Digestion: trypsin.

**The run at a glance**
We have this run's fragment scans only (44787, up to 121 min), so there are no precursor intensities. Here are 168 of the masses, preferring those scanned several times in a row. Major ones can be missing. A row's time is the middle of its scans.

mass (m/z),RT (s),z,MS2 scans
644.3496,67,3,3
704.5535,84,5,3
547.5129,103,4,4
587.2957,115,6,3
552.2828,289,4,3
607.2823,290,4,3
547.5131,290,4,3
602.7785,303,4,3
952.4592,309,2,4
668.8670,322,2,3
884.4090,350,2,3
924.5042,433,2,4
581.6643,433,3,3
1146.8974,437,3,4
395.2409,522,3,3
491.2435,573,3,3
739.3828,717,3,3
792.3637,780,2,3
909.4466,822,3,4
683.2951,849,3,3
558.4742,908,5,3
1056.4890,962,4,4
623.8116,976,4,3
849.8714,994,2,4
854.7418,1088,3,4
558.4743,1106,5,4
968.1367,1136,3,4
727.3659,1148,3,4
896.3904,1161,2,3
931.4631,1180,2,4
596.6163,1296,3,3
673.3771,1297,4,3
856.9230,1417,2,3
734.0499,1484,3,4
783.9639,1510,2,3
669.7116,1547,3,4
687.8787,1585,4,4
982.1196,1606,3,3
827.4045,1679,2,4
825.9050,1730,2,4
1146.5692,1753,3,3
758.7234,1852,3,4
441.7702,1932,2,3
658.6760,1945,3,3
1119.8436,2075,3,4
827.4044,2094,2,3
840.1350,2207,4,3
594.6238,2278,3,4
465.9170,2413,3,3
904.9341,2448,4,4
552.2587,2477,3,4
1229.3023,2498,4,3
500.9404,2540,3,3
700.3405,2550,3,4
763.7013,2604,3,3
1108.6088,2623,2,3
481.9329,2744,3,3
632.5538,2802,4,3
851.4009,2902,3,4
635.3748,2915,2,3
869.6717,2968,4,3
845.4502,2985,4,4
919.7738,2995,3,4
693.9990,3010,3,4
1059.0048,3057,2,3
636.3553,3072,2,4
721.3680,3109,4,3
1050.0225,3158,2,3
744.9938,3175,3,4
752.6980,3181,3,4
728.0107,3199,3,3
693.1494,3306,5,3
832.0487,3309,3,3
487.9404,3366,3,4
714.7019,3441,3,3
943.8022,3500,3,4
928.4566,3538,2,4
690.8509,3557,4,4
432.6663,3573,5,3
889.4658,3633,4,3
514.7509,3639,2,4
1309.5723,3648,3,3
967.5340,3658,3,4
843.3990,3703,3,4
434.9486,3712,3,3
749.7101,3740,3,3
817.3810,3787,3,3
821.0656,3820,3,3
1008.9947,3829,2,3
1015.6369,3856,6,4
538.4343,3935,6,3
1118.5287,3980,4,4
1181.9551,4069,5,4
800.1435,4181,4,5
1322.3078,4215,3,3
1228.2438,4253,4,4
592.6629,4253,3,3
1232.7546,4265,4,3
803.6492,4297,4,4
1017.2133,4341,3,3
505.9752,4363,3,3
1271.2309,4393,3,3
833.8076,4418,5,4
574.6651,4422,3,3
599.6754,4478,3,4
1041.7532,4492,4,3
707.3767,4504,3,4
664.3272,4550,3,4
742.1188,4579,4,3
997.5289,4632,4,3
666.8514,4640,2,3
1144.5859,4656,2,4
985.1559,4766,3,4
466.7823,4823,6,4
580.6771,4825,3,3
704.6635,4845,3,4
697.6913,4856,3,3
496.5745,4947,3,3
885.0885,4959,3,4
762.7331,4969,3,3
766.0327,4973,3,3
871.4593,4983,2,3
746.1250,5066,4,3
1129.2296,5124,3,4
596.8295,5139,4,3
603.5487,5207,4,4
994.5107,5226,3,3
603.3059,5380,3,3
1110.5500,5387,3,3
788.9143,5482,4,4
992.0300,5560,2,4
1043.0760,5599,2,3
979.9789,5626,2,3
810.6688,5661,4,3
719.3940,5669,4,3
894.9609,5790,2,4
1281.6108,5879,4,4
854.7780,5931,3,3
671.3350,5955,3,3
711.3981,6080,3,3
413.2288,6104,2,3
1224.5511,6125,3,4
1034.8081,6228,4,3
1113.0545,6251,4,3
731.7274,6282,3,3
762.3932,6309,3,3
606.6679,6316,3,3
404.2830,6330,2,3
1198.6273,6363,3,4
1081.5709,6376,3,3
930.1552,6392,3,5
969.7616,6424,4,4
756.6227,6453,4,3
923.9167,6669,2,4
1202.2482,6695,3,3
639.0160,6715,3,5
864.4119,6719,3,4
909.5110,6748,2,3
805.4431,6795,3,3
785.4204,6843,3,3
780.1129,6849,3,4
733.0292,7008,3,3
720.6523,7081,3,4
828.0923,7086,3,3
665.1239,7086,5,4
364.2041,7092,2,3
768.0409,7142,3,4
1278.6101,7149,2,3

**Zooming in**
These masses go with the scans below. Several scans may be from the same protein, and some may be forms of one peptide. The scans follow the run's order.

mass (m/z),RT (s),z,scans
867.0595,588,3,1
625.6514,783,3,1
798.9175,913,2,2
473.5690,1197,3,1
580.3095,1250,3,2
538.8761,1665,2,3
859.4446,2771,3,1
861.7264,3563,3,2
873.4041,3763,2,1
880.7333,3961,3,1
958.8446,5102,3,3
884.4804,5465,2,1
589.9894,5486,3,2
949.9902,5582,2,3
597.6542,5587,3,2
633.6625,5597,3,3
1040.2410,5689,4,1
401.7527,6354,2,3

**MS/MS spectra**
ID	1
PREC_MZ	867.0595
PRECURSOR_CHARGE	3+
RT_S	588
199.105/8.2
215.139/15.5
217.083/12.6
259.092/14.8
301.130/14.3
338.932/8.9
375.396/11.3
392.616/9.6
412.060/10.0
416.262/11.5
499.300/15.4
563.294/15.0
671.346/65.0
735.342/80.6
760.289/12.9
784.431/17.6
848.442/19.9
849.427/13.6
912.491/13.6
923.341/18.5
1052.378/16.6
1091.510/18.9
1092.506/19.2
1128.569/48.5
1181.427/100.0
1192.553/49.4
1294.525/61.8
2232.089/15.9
First choice: YHSDQEYEEIITDQLGDM[+15.9949]QLR, probability 99%
Protein: Iron-sulfur cluster-binding protein (DD776_01115, A0A438W3E0)
Fragment matches:
| m/z | ion |
|---|---|
| 215.14 | int(IT) |
| 217.08 | int(TD) |
| 259.09 | int(EE) |
| 301.13 | b2 |
| 416.26 | y3 |
| 499.30 | y4-CH4SO |
| 563.29 | y4 |
| 671.35 | y6-CH4SO |
| 735.34 | y6 |
| 760.29 | b6 |
| 784.43 | y7-CH4SO |
| 848.44 | y7 |
| 912.49 | y8-CH4SO |
| 923.34 | b7 |
| 1052.38 | b8 |
| 1091.51 | y9 |
| 1092.51 | y9 isotope |
| 1181.43 | b9 |
| 1192.55 | y10 |
| 1294.53 | b10 |

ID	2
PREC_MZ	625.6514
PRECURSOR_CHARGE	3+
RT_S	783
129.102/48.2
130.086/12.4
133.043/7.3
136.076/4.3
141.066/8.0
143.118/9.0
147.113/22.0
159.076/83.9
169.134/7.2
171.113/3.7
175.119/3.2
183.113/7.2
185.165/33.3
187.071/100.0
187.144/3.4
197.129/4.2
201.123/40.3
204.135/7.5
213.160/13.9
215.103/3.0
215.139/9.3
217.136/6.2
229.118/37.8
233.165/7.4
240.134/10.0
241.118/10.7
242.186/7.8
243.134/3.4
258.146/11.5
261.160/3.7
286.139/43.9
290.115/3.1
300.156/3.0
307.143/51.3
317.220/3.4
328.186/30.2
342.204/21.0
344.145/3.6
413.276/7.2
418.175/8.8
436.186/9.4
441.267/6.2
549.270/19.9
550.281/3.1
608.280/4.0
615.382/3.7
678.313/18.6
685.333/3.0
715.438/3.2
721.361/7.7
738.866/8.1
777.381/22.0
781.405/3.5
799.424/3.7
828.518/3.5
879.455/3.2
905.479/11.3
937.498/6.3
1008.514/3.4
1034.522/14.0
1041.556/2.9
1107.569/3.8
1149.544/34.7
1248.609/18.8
First choice: DAVLDIVDEKVELEC[+57.0215]K, probability 99%
Protein: a variant or close relative of Hydrogenase maturation factor HypA (hypA, A0A293UX62)
Fragment matches:
| m/z | ion |
|---|---|
| 129.10 | y1-H2O |
| 130.09 | y1-NH3 |
| 133.04 | imm. C(cam) |
| 143.12 | int(AV-CO) |
| 147.11 | y1 |
| 159.08 | a2 |
| 171.11 | int(AV) |
| 185.17 | int(VL-CO) |
| 187.07 | b2 |
| 201.12 | int(LD-CO) |
| 213.16 | int(VL) |
| 215.10 | int(VD) |
| 215.14 | int(EL-CO) |
| 229.12 | int(LD) |
| 243.13 | int(EL) |
| 258.15 | a3 |
| 286.14 | b3 |
| 290.12 | y2-NH3 |
| 307.14 | y2 |
| 328.19 | int(VLD) |
| 342.20 | int(LDI) |
| 344.15 | int(VDE) |
| 418.18 | y3-H2O |
| 436.19 | y3 |
| 549.27 | y4 |
| 678.31 | y5 |
| 738.87 | y12++ |
| 777.38 | y6 |
| 905.48 | y7 |
| 1034.52 | y8 |
| 1149.54 | y9 |
| 1248.61 | y10 |

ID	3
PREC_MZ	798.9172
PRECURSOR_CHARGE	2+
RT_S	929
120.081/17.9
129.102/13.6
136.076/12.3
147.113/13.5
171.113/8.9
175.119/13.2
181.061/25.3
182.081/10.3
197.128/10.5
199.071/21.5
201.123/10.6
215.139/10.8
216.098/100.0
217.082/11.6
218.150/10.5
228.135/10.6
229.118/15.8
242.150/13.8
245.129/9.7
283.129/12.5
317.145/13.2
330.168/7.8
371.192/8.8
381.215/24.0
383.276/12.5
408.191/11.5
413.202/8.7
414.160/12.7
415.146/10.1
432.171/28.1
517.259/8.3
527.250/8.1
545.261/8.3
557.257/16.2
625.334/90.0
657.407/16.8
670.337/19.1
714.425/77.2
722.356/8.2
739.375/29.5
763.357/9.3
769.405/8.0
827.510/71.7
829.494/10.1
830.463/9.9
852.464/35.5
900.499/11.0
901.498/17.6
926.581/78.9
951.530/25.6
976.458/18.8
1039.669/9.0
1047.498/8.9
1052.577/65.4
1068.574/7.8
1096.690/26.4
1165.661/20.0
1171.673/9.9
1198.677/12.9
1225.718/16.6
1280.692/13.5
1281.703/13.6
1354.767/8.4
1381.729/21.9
First choice: SQTDITVLNPFYAK, probability 99%
Protein: Outer membrane beta-barrel protein HofF (BB468_00840, A0AB36S448)
Fragment matches:
| m/z | ion |
|---|---|
| 120.08 | imm. F |
| 129.10 | y1-H2O |
| 136.08 | imm. Y |
| 147.11 | y1 |
| 197.13 | int(IT-H2O) |
| 199.07 | b2-NH3 |
| 201.12 | y2-NH3 |
| 215.14 | int(IT) |
| 216.10 | b2 |
| 217.08 | int(TD) |
| 218.15 | y2 |
| 228.14 | int(LN) |
| 229.12 | int(DI) |
| 245.13 | int(PF) |
| 317.15 | b3 |
| 330.17 | int(TDI) |
| 381.22 | y3 |
| 408.19 | int(PFY) |
| 414.16 | b4-H2O |
| 415.15 | b4-NH3 |
| 432.17 | b4 |
| 517.26 | a5 |
| 527.25 | b5-H2O |
| 545.26 | b5 |
| 625.33 | y5 |
| 722.36 | y6-NH3 |
| 739.38 | y6 |
| 852.46 | y7 |
| 951.53 | y8 |
| 1052.58 | y9 |
| 1165.66 | y10 |
| 1280.69 | y11 |
| 1281.70 | y11 isotope |
| 1381.73 | y12 |

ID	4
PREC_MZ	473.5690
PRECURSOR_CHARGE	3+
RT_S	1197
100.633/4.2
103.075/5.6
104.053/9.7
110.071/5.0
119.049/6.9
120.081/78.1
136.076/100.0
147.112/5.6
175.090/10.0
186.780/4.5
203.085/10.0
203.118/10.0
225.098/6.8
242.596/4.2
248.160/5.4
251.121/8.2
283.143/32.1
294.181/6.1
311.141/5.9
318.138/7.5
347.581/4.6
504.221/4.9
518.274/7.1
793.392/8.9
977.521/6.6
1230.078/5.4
First choice: YFMALFQSHFK, probability 99%
Protein: a variant or close relative of Uncharacterized protein (F7218_07385, A0A7K1P208)
Fragment matches:
| m/z | ion |
|---|---|
| 104.05 | imm. M |
| 110.07 | imm. H |
| 120.08 | imm. F |
| 136.08 | imm. Y |
| 147.11 | y1 |
| 175.09 | int(MA-CO) |
| 203.09 | int(MA) |
| 225.10 | int(SH) |
| 283.14 | a2 |
| 294.18 | y2 |
| 311.14 | b2 |
| 518.27 | y4 |
| 793.39 | y6 |
| 977.52 | y8 |

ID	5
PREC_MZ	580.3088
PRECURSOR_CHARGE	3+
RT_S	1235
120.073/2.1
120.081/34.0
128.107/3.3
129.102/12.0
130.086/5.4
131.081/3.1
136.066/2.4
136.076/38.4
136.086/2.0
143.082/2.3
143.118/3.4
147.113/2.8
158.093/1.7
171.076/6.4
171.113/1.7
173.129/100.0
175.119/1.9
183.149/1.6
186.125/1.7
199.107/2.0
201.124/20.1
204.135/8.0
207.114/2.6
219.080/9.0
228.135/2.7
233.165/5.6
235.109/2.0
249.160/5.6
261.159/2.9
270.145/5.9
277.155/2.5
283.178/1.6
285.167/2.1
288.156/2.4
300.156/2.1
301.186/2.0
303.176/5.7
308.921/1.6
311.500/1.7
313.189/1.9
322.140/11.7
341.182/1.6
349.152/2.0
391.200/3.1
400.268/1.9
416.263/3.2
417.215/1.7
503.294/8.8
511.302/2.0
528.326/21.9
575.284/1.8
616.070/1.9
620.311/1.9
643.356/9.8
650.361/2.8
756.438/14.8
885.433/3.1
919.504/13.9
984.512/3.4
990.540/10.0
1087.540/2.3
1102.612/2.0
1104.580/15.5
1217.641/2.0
First choice: SLSAYLNAYLDQRPK, probability 99%
Protein: Uncharacterized protein (F7218_07385, A0A7K1P208)
Fragment matches:
| m/z | ion |
|---|---|
| 129.10 | y1-H2O |
| 130.09 | y1-NH3 |
| 136.08 | imm. Y |
| 147.11 | y1 |
| 173.13 | a2 |
| 201.12 | b2 |
| 207.11 | int(AY-CO) |
| 228.14 | int(LN) |
| 235.11 | int(AY) |
| 249.16 | int(YL-CO) |
| 270.15 | b3-H2O |
| 277.16 | int(YL) |
| 285.17 | int(QR) |
| 288.16 | b3 |
| 322.14 | int(SAY) |
| 341.18 | b4-H2O |
| 349.15 | int(NAY) |
| 391.20 | int(YLN) |
| 400.27 | y3 |
| 511.30 | y4-NH3 |
| 528.33 | y4 |
| 643.36 | y5 |
| 756.44 | y6 |
| 919.50 | y7 |
| 990.54 | y8 |
| 1104.58 | y9 |

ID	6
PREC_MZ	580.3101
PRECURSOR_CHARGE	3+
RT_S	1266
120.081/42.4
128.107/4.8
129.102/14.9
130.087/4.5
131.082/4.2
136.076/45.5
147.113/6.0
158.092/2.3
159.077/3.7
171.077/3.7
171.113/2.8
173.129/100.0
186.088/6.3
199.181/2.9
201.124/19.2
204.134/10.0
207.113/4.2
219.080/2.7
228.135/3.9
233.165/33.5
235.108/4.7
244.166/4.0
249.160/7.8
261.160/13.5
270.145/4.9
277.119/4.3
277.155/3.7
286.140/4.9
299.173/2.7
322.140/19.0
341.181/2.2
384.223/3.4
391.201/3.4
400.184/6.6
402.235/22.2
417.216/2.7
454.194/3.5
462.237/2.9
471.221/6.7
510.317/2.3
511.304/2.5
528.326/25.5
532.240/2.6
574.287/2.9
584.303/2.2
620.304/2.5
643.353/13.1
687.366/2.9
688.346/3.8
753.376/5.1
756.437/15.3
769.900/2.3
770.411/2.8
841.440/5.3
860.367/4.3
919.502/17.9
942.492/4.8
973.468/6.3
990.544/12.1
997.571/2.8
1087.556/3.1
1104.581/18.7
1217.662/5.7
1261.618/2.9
Same precursor as scan 5. Recurring here: scan 5's b2, y1, y4, y5, y6, y7, y8 and y9.
First choice: SLSAYLNAYLDQRPK, probability 99%
Protein: Uncharacterized protein (F7218_07385, A0A7K1P208)
Fragment matches:
| m/z | ion |
|---|---|
| 129.10 | y1-H2O |
| 130.09 | y1-NH3 |
| 131.08 | int(SA-CO) |
| 136.08 | imm. Y |
| 147.11 | y1 |
| 158.09 | int(NA-CO) |
| 159.08 | int(SA) |
| 173.13 | a2 |
| 186.09 | int(NA) |
| 201.12 | b2 |
| 207.11 | int(AY-CO) |
| 228.14 | int(LN) |
| 235.11 | int(AY) |
| 244.17 | y2 |
| 249.16 | int(YL-CO) |
| 270.15 | b3-H2O |
| 277.16 | int(YL) |
| 299.17 | int(LNA) |
| 322.14 | int(SAY) |
| 341.18 | b4-H2O |
| 391.20 | int(YLN) |
| 462.24 | int(AYLN) |
| 510.32 | y4-H2O |
| 511.30 | y4-NH3 |
| 528.33 | y4 |
| 643.35 | y5 |
| 756.44 | y6 |
| 769.90 | y13++ |
| 919.50 | y7 |
| 990.54 | y8 |
| 1087.56 | y9-NH3 |
| 1104.58 | y9 |
| 1217.66 | y10 |

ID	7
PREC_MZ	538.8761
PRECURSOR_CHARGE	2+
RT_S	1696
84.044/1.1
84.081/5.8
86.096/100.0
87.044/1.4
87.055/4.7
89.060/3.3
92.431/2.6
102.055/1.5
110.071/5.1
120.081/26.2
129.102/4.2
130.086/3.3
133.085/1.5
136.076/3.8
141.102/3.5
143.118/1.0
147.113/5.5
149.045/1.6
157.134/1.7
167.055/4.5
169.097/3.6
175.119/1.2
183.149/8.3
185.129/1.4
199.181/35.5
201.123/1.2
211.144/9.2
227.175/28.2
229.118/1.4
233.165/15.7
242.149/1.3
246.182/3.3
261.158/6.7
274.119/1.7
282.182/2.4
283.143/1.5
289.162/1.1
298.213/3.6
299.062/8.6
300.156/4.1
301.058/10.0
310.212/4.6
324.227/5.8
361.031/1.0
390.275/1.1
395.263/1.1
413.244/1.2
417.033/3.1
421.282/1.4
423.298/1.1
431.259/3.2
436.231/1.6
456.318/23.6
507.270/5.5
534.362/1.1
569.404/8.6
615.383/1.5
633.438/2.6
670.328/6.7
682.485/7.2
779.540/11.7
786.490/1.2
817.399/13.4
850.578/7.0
First choice: LLAPILPLVK, probability 99%
Protein: Iron-sulfur cluster-binding protein (DD776_01115, A0A438W3E0)
Fragment matches:
| m/z | ion |
|---|---|
| 84.08 | imm. K-NH3 |
| 86.10 | imm. L/I |
| 129.10 | y1-H2O |
| 130.09 | y1-NH3 |
| 141.10 | int(AP-CO) |
| 147.11 | y1 |
| 157.13 | int(LA-CO) |
| 169.10 | int(AP) |
| 183.15 | int(PI-CO) |
| 185.13 | int(LA) |
| 199.18 | a2 |
| 211.14 | int(PI) |
| 227.18 | b2 |
| 246.18 | y2 |
| 282.18 | int(LAP) |
| 298.21 | b3 |
| 310.21 | int(PLV) |
| 324.23 | int(PIL) |
| 390.28 | y7++ |
| 395.26 | b4 |
| 421.28 | int(PILP) |
| 423.30 | int(LPLV) |
| 456.32 | y4 |
| 534.36 | int(PILPL) |
| 569.40 | y5 |
| 633.44 | int(PILPLV) |
| 682.49 | y6 |
| 779.54 | y7 |
| 850.58 | y8 |

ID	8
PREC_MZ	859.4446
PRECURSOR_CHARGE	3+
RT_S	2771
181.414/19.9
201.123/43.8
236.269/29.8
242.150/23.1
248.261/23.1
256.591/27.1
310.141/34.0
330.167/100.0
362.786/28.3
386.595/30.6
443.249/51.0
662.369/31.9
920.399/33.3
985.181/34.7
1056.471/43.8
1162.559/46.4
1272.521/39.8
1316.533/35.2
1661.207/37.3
First choice: not identified

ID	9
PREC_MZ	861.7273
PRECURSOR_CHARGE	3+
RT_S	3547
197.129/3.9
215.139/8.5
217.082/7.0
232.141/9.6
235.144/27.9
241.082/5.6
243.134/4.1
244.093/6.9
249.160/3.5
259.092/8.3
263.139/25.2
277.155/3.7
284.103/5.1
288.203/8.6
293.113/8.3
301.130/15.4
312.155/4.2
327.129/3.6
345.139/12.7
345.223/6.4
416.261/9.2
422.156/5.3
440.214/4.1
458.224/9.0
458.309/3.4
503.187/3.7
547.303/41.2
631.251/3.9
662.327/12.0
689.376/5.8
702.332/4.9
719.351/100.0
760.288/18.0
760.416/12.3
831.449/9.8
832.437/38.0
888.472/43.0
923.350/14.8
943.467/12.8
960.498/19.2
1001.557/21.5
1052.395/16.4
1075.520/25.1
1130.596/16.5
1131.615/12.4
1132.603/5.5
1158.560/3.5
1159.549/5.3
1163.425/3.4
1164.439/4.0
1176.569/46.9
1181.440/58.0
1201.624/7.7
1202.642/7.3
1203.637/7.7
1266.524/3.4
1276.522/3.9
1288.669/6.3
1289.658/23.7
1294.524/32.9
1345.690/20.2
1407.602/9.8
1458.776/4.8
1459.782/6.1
Against scan 1, the neutral mass is about 16.00 Da lighter. Shared peaks include scan 1's b2, b6, b7, b8, b9, b10 and y3. Moved by the same mass: scan 1's y4 to 547.30, y6 to 719.35, y7 to 832.44, y9 to 1075.52, y10 to 1176.57.
First choice: YHSDQEYEEIITDQLGDMQLR, probability 99%
Protein: Iron-sulfur cluster-binding protein (DD776_01115, A0A438W3E0)
Fragment matches:
| m/z | ion |
|---|---|
| 197.13 | int(IT-H2O) |
| 215.14 | int(IT) |
| 217.08 | int(TD) |
| 241.08 | int(EE-H2O) |
| 243.13 | int(EI) |
| 244.09 | int(DQ) |
| 259.09 | int(EE) |
| 288.20 | y2 |
| 293.11 | int(EY) |
| 301.13 | b2 |
| 327.13 | int(TDQ-H2O) |
| 345.14 | int(TDQ) |
| 416.26 | y3 |
| 422.16 | int(EYE) |
| 458.22 | int(ITDQ) |
| 503.19 | b4 |
| 547.30 | y4 |
| 631.25 | b5 |
| 662.33 | y5 |
| 702.33 | y6-NH3 |
| 719.35 | y6 |
| 760.29 | b6 |
| 832.44 | y7 |
| 923.35 | b7 |
| 943.47 | y8-NH3 |
| 960.50 | y8 |
| 1052.40 | b8 |
| 1075.52 | y9 |
| 1158.56 | y10-H2O |
| 1159.55 | y10-NH3 |
| 1163.43 | b9-H2O |
| 1164.44 | b9-H2O isotope |
| 1176.57 | y10 |
| 1181.44 | b9 |
| 1266.52 | a10 |
| 1276.52 | b10-H2O |
| 1289.66 | y11 |
| 1294.52 | b10 |
| 1407.60 | b11 |

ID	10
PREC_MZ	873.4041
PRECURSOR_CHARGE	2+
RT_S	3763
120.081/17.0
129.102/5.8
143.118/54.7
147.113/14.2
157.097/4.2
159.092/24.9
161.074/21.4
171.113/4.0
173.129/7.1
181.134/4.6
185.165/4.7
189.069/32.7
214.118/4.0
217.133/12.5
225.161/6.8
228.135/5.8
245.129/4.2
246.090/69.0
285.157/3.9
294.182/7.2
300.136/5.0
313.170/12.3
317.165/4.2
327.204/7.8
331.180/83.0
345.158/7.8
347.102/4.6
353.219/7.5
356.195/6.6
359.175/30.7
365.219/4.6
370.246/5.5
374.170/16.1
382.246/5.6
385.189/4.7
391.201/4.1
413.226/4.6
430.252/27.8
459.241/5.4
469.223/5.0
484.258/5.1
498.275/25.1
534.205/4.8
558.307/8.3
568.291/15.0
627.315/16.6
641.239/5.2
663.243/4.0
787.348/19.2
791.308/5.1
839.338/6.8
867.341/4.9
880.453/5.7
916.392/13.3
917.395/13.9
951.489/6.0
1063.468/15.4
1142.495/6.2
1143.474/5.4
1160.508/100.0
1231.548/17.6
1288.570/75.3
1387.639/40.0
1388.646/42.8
First choice: GMGIVGAPFEC[+57.0215]EGFFK, probability 99%
Protein: a variant or close relative of Uncharacterized protein (F7218_07385, A0A7K1P208)
Fragment matches:
| m/z | ion |
|---|---|
| 120.08 | imm. F |
| 129.10 | y1-H2O |
| 143.12 | int(GI-CO) |
| 147.11 | y1 |
| 157.10 | int(VG) |
| 161.07 | a2 |
| 171.11 | int(GI) |
| 189.07 | b2 |
| 217.13 | int(PF-CO) |
| 228.14 | int(VGA) |
| 245.13 | int(PF) |
| 246.09 | b3 |
| 294.18 | y2 |
| 327.20 | int(GIVG) |
| 331.18 | a4 |
| 347.10 | int(C[+57.0215]EG) |
| 359.18 | b4 |
| 374.17 | int(PFE) |
| 498.28 | y4 |
| 534.21 | int(PFEC[+57.0215]) |
| 568.29 | b7-H2O |
| 627.32 | y5 |
| 663.24 | int(PFEC[+57.0215]E) |
| 787.35 | y6 |
| 916.39 | y7 |
| 917.40 | y7 isotope |
| 1063.47 | y8 |
| 1142.50 | y9-H2O |
| 1143.47 | y9-NH3 |
| 1160.51 | y9 |
| 1231.55 | y10 |
| 1288.57 | y11 |
| 1387.64 | y12 |
| 1388.65 | y12 isotope |

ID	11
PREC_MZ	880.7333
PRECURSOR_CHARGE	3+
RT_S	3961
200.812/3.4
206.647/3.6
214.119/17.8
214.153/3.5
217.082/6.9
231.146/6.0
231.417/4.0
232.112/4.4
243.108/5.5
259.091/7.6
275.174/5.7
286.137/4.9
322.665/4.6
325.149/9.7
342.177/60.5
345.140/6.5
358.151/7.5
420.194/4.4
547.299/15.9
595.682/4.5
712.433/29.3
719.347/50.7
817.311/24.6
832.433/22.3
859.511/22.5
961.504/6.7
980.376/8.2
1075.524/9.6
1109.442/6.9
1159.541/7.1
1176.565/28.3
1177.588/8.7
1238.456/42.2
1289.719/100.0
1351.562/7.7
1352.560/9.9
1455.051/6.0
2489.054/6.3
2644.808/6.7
First choice: [+57.0215]-YHSDQEYEEIITDQLGDMQLR, probability 45%; alternatively YH[+57.0215]SDQEYEEIITDQLGDMQLR, probability 25%
The fragments leave the site open.
Protein: Iron-sulfur cluster-binding protein (DD776_01115, A0A438W3E0), if the peptide is right
Fragment matches, assuming the first:
| m/z | ion |
|---|---|
| 286.14 | int(LGD) |
| 322.67 | y5-H2O++ |
| 345.14 | int(TDQ) |
| 358.15 | b2 |
| 547.30 | y4 |
| 719.35 | y6 |
| 817.31 | b6 |
| 832.43 | y7 |
| 980.38 | b7 |
| 1075.52 | y9 |
| 1159.54 | y10-NH3 |
| 1176.57 | y10 |
| 1238.46 | b9 |
| 1351.56 | b10 |
| 1352.56 | b10 isotope |

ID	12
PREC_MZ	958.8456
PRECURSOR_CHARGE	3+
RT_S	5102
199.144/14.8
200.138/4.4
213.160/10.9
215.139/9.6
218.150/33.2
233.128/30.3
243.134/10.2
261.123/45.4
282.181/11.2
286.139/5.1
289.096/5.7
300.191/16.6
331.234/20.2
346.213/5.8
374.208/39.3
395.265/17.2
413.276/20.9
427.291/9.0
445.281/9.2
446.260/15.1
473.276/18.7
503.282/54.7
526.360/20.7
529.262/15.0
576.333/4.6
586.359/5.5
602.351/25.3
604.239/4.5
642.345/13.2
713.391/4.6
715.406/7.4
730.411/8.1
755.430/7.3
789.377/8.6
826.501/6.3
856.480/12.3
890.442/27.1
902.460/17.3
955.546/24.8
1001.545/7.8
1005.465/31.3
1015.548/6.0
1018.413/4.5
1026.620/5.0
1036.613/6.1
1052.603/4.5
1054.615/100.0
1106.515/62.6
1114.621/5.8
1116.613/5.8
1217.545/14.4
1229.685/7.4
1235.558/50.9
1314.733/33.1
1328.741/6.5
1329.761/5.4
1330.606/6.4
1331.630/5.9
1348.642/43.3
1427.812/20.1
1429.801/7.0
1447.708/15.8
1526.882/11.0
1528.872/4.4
First choice: VVTLIGKDEVPYLVLETDC[+57.0215]QVGDIAK, probability 75%
Fragment matches:
| m/z | ion |
|---|---|
| 199.14 | b2 |
| 200.14 | y2-H2O |
| 213.16 | int(LV) |
| 215.14 | int(TL) |
| 218.15 | y2 |
| 233.13 | int(PY-CO) |
| 243.13 | int(LE) |
| 261.12 | int(PY) |
| 282.18 | b3-H2O |
| 286.14 | int(GDI) |
| 289.10 | int(C[+57.0215]Q) |
| 300.19 | b3 |
| 331.23 | y3 |
| 374.21 | int(PYL) |
| 395.27 | b4-H2O |
| 413.28 | b4 |
| 427.29 | int(VTLI) |
| 446.26 | y4 |
| 473.28 | int(VPYL) |
| 503.28 | y5 |
| 526.36 | b5 |
| 576.33 | b11++ |
| 586.36 | int(PYLVL) |
| 602.35 | y6 |
| 715.41 | int(PYLVLE) |
| 730.41 | y7 |
| 755.43 | b14-NH3++ |
| 826.50 | b8 |
| 890.44 | y8 |
| 955.55 | b9 |
| 1005.47 | y9 |
| 1026.62 | a10 |
| 1036.61 | b10-H2O |
| 1054.62 | b10 |
| 1106.52 | y10 |
| 1217.55 | y11-H2O |
| 1235.56 | y11 |
| 1314.73 | b12 |
| 1348.64 | y12 |
| 1427.81 | b13 |
| 1447.71 | y13 |
| 1526.88 | b14 |

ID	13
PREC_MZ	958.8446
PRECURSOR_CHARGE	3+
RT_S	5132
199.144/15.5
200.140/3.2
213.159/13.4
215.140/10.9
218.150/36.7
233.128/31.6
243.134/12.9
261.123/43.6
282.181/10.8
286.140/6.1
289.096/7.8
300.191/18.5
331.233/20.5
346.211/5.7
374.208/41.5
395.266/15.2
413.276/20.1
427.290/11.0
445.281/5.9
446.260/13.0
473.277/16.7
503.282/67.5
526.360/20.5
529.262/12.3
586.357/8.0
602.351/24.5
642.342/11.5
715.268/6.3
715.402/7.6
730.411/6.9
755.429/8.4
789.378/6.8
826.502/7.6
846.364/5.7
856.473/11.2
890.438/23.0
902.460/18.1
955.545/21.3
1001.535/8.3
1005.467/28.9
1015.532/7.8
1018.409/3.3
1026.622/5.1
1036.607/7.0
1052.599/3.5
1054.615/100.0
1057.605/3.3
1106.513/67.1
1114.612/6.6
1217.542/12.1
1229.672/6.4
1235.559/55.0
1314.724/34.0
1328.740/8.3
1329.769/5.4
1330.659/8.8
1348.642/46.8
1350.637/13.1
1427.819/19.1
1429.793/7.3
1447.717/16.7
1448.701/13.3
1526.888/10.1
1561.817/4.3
First choice: VVTLIGKDEVPYLVLETDC[+57.0215]QVGDIAK, probability 75%
Fragment matches:
| m/z | ion |
|---|---|
| 199.14 | b2 |
| 200.14 | y2-H2O |
| 213.16 | int(LV) |
| 215.14 | int(TL) |
| 218.15 | y2 |
| 233.13 | int(PY-CO) |
| 243.13 | int(LE) |
| 261.12 | int(PY) |
| 282.18 | b3-H2O |
| 286.14 | int(GDI) |
| 289.10 | int(C[+57.0215]Q) |
| 300.19 | b3 |
| 331.23 | y3 |
| 374.21 | int(PYL) |
| 395.27 | b4-H2O |
| 413.28 | b4 |
| 427.29 | int(VTLI) |
| 446.26 | y4 |
| 473.28 | int(VPYL) |
| 503.28 | y5 |
| 526.36 | b5 |
| 586.36 | int(PYLVL) |
| 602.35 | y6 |
| 715.40 | int(PYLVLE) |
| 730.41 | y7 |
| 755.43 | b14-NH3++ |
| 826.50 | b8 |
| 890.44 | y8 |
| 955.55 | b9 |
| 1005.47 | y9 |
| 1026.62 | a10 |
| 1036.61 | b10-H2O |
| 1054.62 | b10 |
| 1106.51 | y10 |
| 1217.54 | y11-H2O |
| 1235.56 | y11 |
| 1314.72 | b12 |
| 1348.64 | y12 |
| 1427.82 | b13 |
| 1447.72 | y13 |
| 1526.89 | b14 |

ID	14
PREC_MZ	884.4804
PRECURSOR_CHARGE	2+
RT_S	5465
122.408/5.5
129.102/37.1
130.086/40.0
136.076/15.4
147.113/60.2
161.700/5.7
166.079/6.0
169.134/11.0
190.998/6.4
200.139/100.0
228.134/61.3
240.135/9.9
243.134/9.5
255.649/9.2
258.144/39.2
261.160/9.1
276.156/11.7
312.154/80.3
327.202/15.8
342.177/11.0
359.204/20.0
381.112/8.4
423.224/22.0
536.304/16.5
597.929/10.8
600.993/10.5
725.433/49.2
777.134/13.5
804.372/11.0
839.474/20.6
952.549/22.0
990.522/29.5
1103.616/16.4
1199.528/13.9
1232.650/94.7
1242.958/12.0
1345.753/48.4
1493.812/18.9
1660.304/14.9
First choice: ILSRLDEYLELFEK, probability 90%
Protein: Iron-sulfur cluster-binding protein (DD776_01115, A0A438W3E0)
Fragment matches:
| m/z | ion |
|---|---|
| 129.10 | y1-H2O |
| 130.09 | y1-NH3 |
| 136.08 | imm. Y |
| 147.11 | y1 |
| 258.14 | y2-H2O |
| 276.16 | y2 |
| 423.22 | y3 |
| 536.30 | y4 |
| 990.52 | b8 |
| 1103.62 | b9 |
| 1232.65 | b10 |
| 1345.75 | b11 |

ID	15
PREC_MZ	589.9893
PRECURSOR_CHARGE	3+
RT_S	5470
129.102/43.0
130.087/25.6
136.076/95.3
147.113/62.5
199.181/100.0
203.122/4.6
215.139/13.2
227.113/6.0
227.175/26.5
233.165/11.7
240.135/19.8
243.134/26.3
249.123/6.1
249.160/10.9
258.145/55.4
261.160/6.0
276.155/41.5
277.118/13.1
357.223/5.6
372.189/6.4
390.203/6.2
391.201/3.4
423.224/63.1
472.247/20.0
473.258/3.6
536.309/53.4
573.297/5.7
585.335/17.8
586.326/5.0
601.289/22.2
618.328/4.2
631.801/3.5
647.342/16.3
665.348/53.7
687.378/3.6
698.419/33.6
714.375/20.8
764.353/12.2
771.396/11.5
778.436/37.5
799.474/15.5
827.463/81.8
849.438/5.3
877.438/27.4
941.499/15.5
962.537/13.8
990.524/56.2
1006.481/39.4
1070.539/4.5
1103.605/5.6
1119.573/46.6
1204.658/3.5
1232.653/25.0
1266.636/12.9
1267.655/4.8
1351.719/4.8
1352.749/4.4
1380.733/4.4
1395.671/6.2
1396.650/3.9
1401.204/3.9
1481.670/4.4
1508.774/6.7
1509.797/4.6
The same neutral mass as scan 14, at another charge and at about the same time. Shared peaks include that scan's b8, b9, b10, y1, y2, y3 and y4.
First choice: ILSRLDEYLELFEK, probability 98%
Protein: Iron-sulfur cluster-binding protein (DD776_01115, A0A438W3E0)
Fragment matches:
| m/z | ion |
|---|---|
| 129.10 | y1-H2O |
| 130.09 | y1-NH3 |
| 136.08 | imm. Y |
| 147.11 | y1 |
| 199.18 | a2 |
| 215.14 | int(LE-CO) |
| 227.18 | b2 |
| 233.17 | int(LF-CO) |
| 243.13 | int(LE) |
| 249.12 | int(FE-CO) |
| 258.15 | y2-H2O |
| 261.16 | int(LF) |
| 276.16 | y2 |
| 277.12 | int(FE) |
| 357.22 | int(LSR) |
| 372.19 | int(ELF-H2O) |
| 390.20 | int(ELF) |
| 423.22 | y3 |
| 536.31 | y4 |
| 647.34 | y5-H2O |
| 665.35 | y5 |
| 698.42 | b6 |
| 771.40 | y12++ |
| 778.44 | y6 |
| 827.46 | b7 |
| 941.50 | y7 |
| 962.54 | a8 |
| 990.52 | b8 |
| 1070.54 | y8 |
| 1103.61 | b9 |
| 1204.66 | a10 |
| 1232.65 | b10 |

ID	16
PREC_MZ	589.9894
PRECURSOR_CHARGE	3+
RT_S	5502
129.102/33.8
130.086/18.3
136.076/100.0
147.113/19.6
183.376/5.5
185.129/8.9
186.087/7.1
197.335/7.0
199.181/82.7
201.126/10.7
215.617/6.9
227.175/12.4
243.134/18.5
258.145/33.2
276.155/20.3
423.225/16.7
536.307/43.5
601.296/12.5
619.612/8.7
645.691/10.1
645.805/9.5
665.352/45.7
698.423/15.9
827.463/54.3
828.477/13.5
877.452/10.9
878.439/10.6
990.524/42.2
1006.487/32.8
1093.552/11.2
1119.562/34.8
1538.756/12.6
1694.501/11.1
Same neutral mass as scan 14, at another charge. Shared peaks include scan 14's b8, y1, y2, y3 and y4.
First choice: ILSRLDEYLELFEK, probability 99%
Protein: Iron-sulfur cluster-binding protein (DD776_01115, A0A438W3E0)
Fragment matches:
| m/z | ion |
|---|---|
| 129.10 | y1-H2O |
| 130.09 | y1-NH3 |
| 136.08 | imm. Y |
| 147.11 | y1 |
| 199.18 | a2 |
| 227.18 | b2 |
| 243.13 | int(LE) |
| 258.15 | y2-H2O |
| 276.16 | y2 |
| 423.23 | y3 |
| 536.31 | y4 |
| 665.35 | y5 |
| 698.42 | b6 |
| 827.46 | b7 |
| 990.52 | b8 |

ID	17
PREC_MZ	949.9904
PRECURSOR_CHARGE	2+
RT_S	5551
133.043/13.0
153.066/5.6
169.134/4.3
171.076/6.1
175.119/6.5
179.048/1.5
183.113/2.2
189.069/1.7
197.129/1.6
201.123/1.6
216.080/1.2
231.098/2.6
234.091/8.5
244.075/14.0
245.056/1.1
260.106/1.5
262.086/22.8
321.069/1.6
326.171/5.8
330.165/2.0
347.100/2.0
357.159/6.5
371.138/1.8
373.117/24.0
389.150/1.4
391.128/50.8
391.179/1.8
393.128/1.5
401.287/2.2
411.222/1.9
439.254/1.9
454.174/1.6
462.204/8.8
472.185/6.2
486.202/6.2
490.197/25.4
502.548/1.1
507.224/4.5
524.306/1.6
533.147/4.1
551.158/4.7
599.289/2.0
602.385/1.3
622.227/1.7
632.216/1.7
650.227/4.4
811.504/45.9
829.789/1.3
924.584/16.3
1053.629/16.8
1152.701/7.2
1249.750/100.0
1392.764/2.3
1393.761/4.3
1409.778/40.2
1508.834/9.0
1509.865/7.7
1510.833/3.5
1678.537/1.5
First choice: C[+57.0215]TEVC[+57.0215]PVEIPLAELIR, probability 99%
Protein: Iron-sulfur cluster-binding protein (DD776_01115, A0A438W3E0)
Fragment matches:
| m/z | ion |
|---|---|
| 133.04 | a1 |
| 169.13 | int(PV-CO) |
| 175.12 | y1 |
| 197.13 | int(PV) |
| 231.10 | int(TE) |
| 234.09 | a2 |
| 244.08 | b2-H2O |
| 260.11 | int(VC[+57.0215]) |
| 262.09 | b2 |
| 326.17 | int(PVE) |
| 330.17 | int(TEV) |
| 357.16 | int(VC[+57.0215]P) |
| 371.14 | int(EVC[+57.0215]-H2O) |
| 373.12 | b3-H2O |
| 389.15 | int(EVC[+57.0215]) |
| 391.13 | b3 |
| 401.29 | y3 |
| 411.22 | int(PLAE) |
| 439.25 | int(PVEI) |
| 462.20 | a4 |
| 472.19 | b4-H2O |
| 486.20 | int(EVC[+57.0215]P) |
| 490.20 | b4 |
| 524.31 | int(PLAEL) |
| 632.22 | b5-H2O |
| 650.23 | b5 |
| 811.50 | y7 |
| 924.58 | y8 |
| 1053.63 | y9 |
| 1152.70 | y10 |
| 1249.75 | y11 |
| 1392.76 | y12-NH3 |
| 1409.78 | y12 |

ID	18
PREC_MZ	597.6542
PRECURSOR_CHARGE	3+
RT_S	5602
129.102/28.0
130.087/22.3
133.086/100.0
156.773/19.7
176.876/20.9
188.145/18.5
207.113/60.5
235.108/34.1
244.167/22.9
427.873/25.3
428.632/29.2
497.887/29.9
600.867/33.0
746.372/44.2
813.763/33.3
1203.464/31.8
First choice: SFAPMLLATINNSIGNK, probability 60%
Protein: Uncharacterized protein (175_ICEHptfs3_04, A0A060CZU4), if the peptide is right
Fragment matches:
| m/z | ion |
|---|---|
| 129.10 | y1-H2O |
| 130.09 | y1-NH3 |
| 207.11 | a2 |
| 235.11 | b2 |
| 746.37 | y7 |

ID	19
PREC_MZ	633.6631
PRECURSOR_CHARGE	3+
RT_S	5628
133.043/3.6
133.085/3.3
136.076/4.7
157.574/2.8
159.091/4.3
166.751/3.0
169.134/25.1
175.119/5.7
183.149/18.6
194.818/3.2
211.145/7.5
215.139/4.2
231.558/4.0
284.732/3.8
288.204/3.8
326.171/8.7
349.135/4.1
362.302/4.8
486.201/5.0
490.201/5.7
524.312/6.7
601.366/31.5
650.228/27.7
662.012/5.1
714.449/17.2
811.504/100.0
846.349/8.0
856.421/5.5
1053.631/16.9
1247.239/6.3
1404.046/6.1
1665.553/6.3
The same neutral mass as scan 17, in a different charge state. The peaks in common include that scan's b4, b5, y1, y7 and y9.
First choice: C[+57.0215]TEVC[+57.0215]PVEIPLAELIR, probability 99%
Protein: Iron-sulfur cluster-binding protein (DD776_01115, A0A438W3E0)
Fragment matches:
| m/z | ion |
|---|---|
| 133.04 | a1 |
| 175.12 | y1 |
| 183.15 | int(IP-CO) |
| 211.15 | int(IP) |
| 288.20 | y2 |
| 326.17 | int(PVE) |
| 486.20 | int(EVC[+57.0215]P) |
| 490.20 | b4 |
| 524.31 | int(PLAEL) |
| 601.37 | y5 |
| 650.23 | b5 |
| 714.45 | y6 |
| 811.50 | y7 |
| 846.35 | b7 |
| 1053.63 | y9 |

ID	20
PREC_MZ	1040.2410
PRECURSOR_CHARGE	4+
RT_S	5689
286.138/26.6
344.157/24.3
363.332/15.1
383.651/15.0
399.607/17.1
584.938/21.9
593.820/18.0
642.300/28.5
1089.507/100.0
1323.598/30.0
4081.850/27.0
First choice: SANATSYGEVIENFEEEPLENRLEIYAPNHVFC[+57.0215]STK, probability 60%
Protein: 4-(cytidine 5'-diphospho)-2-C-methyl-D-erythritol kinase (B0X41_00905, A0AB36KHN4), if the peptide is right
Fragment matches:
| m/z | ion |
|---|---|
| 286.14 | int(GEV) |
| 344.16 | b4 |
| 642.30 | y5 |
| 1089.51 | y9 |
| 1323.60 | y11 |

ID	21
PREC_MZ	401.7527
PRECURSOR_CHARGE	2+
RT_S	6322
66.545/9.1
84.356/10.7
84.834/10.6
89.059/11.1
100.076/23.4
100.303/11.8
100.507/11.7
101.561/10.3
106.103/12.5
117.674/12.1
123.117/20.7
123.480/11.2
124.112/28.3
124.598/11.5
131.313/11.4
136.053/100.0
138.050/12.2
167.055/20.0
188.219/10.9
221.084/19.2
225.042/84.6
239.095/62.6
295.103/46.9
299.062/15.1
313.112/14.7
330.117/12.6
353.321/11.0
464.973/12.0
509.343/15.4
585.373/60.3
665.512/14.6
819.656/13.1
First choice: no confident match

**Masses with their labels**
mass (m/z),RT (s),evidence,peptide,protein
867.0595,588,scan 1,YHSDQEYEEIITDQLGDM[+15.9949]QLR,Iron-sulfur cluster-binding protein (A0A438W3E0)
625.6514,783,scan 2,DAVLDIVDEKVELEC[+57.0215]K,a variant or close relative of hypA
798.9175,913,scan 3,SQTDITVLNPFYAK,Outer membrane beta-barrel protein HofF (A0AB36S448)
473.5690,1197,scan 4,YFMALFQSHFK,a variant or close relative of Uncharacterized protein (A0A7K1P208)
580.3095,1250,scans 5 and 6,SLSAYLNAYLDQRPK,Uncharacterized protein (A0A7K1P208)
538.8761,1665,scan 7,LLAPILPLVK,Iron-sulfur cluster-binding protein (A0A438W3E0)
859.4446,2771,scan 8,unassigned,-
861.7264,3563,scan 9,YHSDQEYEEIITDQLGDMQLR,Iron-sulfur cluster-binding protein (A0A438W3E0)
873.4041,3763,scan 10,GMGIVGAPFEC[+57.0215]EGFFK,a variant or close relative of Uncharacterized protein (A0A7K1P208)
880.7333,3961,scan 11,[+57.0215]-YHSDQEYEEIITDQLGDMQLR (only a guess),"Iron-sulfur cluster-binding protein (A0A438W3E0), if the peptide is right"
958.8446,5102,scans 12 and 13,VVTLIGKDEVPYLVLETDC[+57.0215]QVGDIAK (uncertain),-
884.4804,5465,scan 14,ILSRLDEYLELFEK,Iron-sulfur cluster-binding protein (A0A438W3E0)
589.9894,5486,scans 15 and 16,ILSRLDEYLELFEK,Iron-sulfur cluster-binding protein (A0A438W3E0)
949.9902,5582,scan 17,C[+57.0215]TEVC[+57.0215]PVEIPLAELIR,Iron-sulfur cluster-binding protein (A0A438W3E0)
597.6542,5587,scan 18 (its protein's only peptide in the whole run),SFAPMLLATINNSIGNK (uncertain),"Uncharacterized protein (A0A060CZU4), if the peptide is right (rests on one peptide)"
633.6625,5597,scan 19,C[+57.0215]TEVC[+57.0215]PVEIPLAELIR,Iron-sulfur cluster-binding protein (A0A438W3E0)
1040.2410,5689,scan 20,SANATSYGEVIENFEEEPLENRLEIYAPNHVFC[+57.0215]STK (uncertain),"4-(cytidine 5'-diphospho)-2-C-methyl-D-erythritol kinase (A0AB36KHN4), if the peptide is right"
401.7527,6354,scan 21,unassigned,-

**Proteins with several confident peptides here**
- Scans 1, 7, 9, 14, 15, 16, 17 and 19: 4 peptides of Iron-sulfur cluster-binding protein (DD776_01115, A0A438W3E0). These scans cover residues 4-24, 63-76, 370-385 and 444-453 of its 481 residues. Scan 11 may belong here too.
- Scans 4, 5, 6 and 10: 3 peptides of Uncharacterized protein (F7218_07385, A0A7K1P208) or of its close relatives.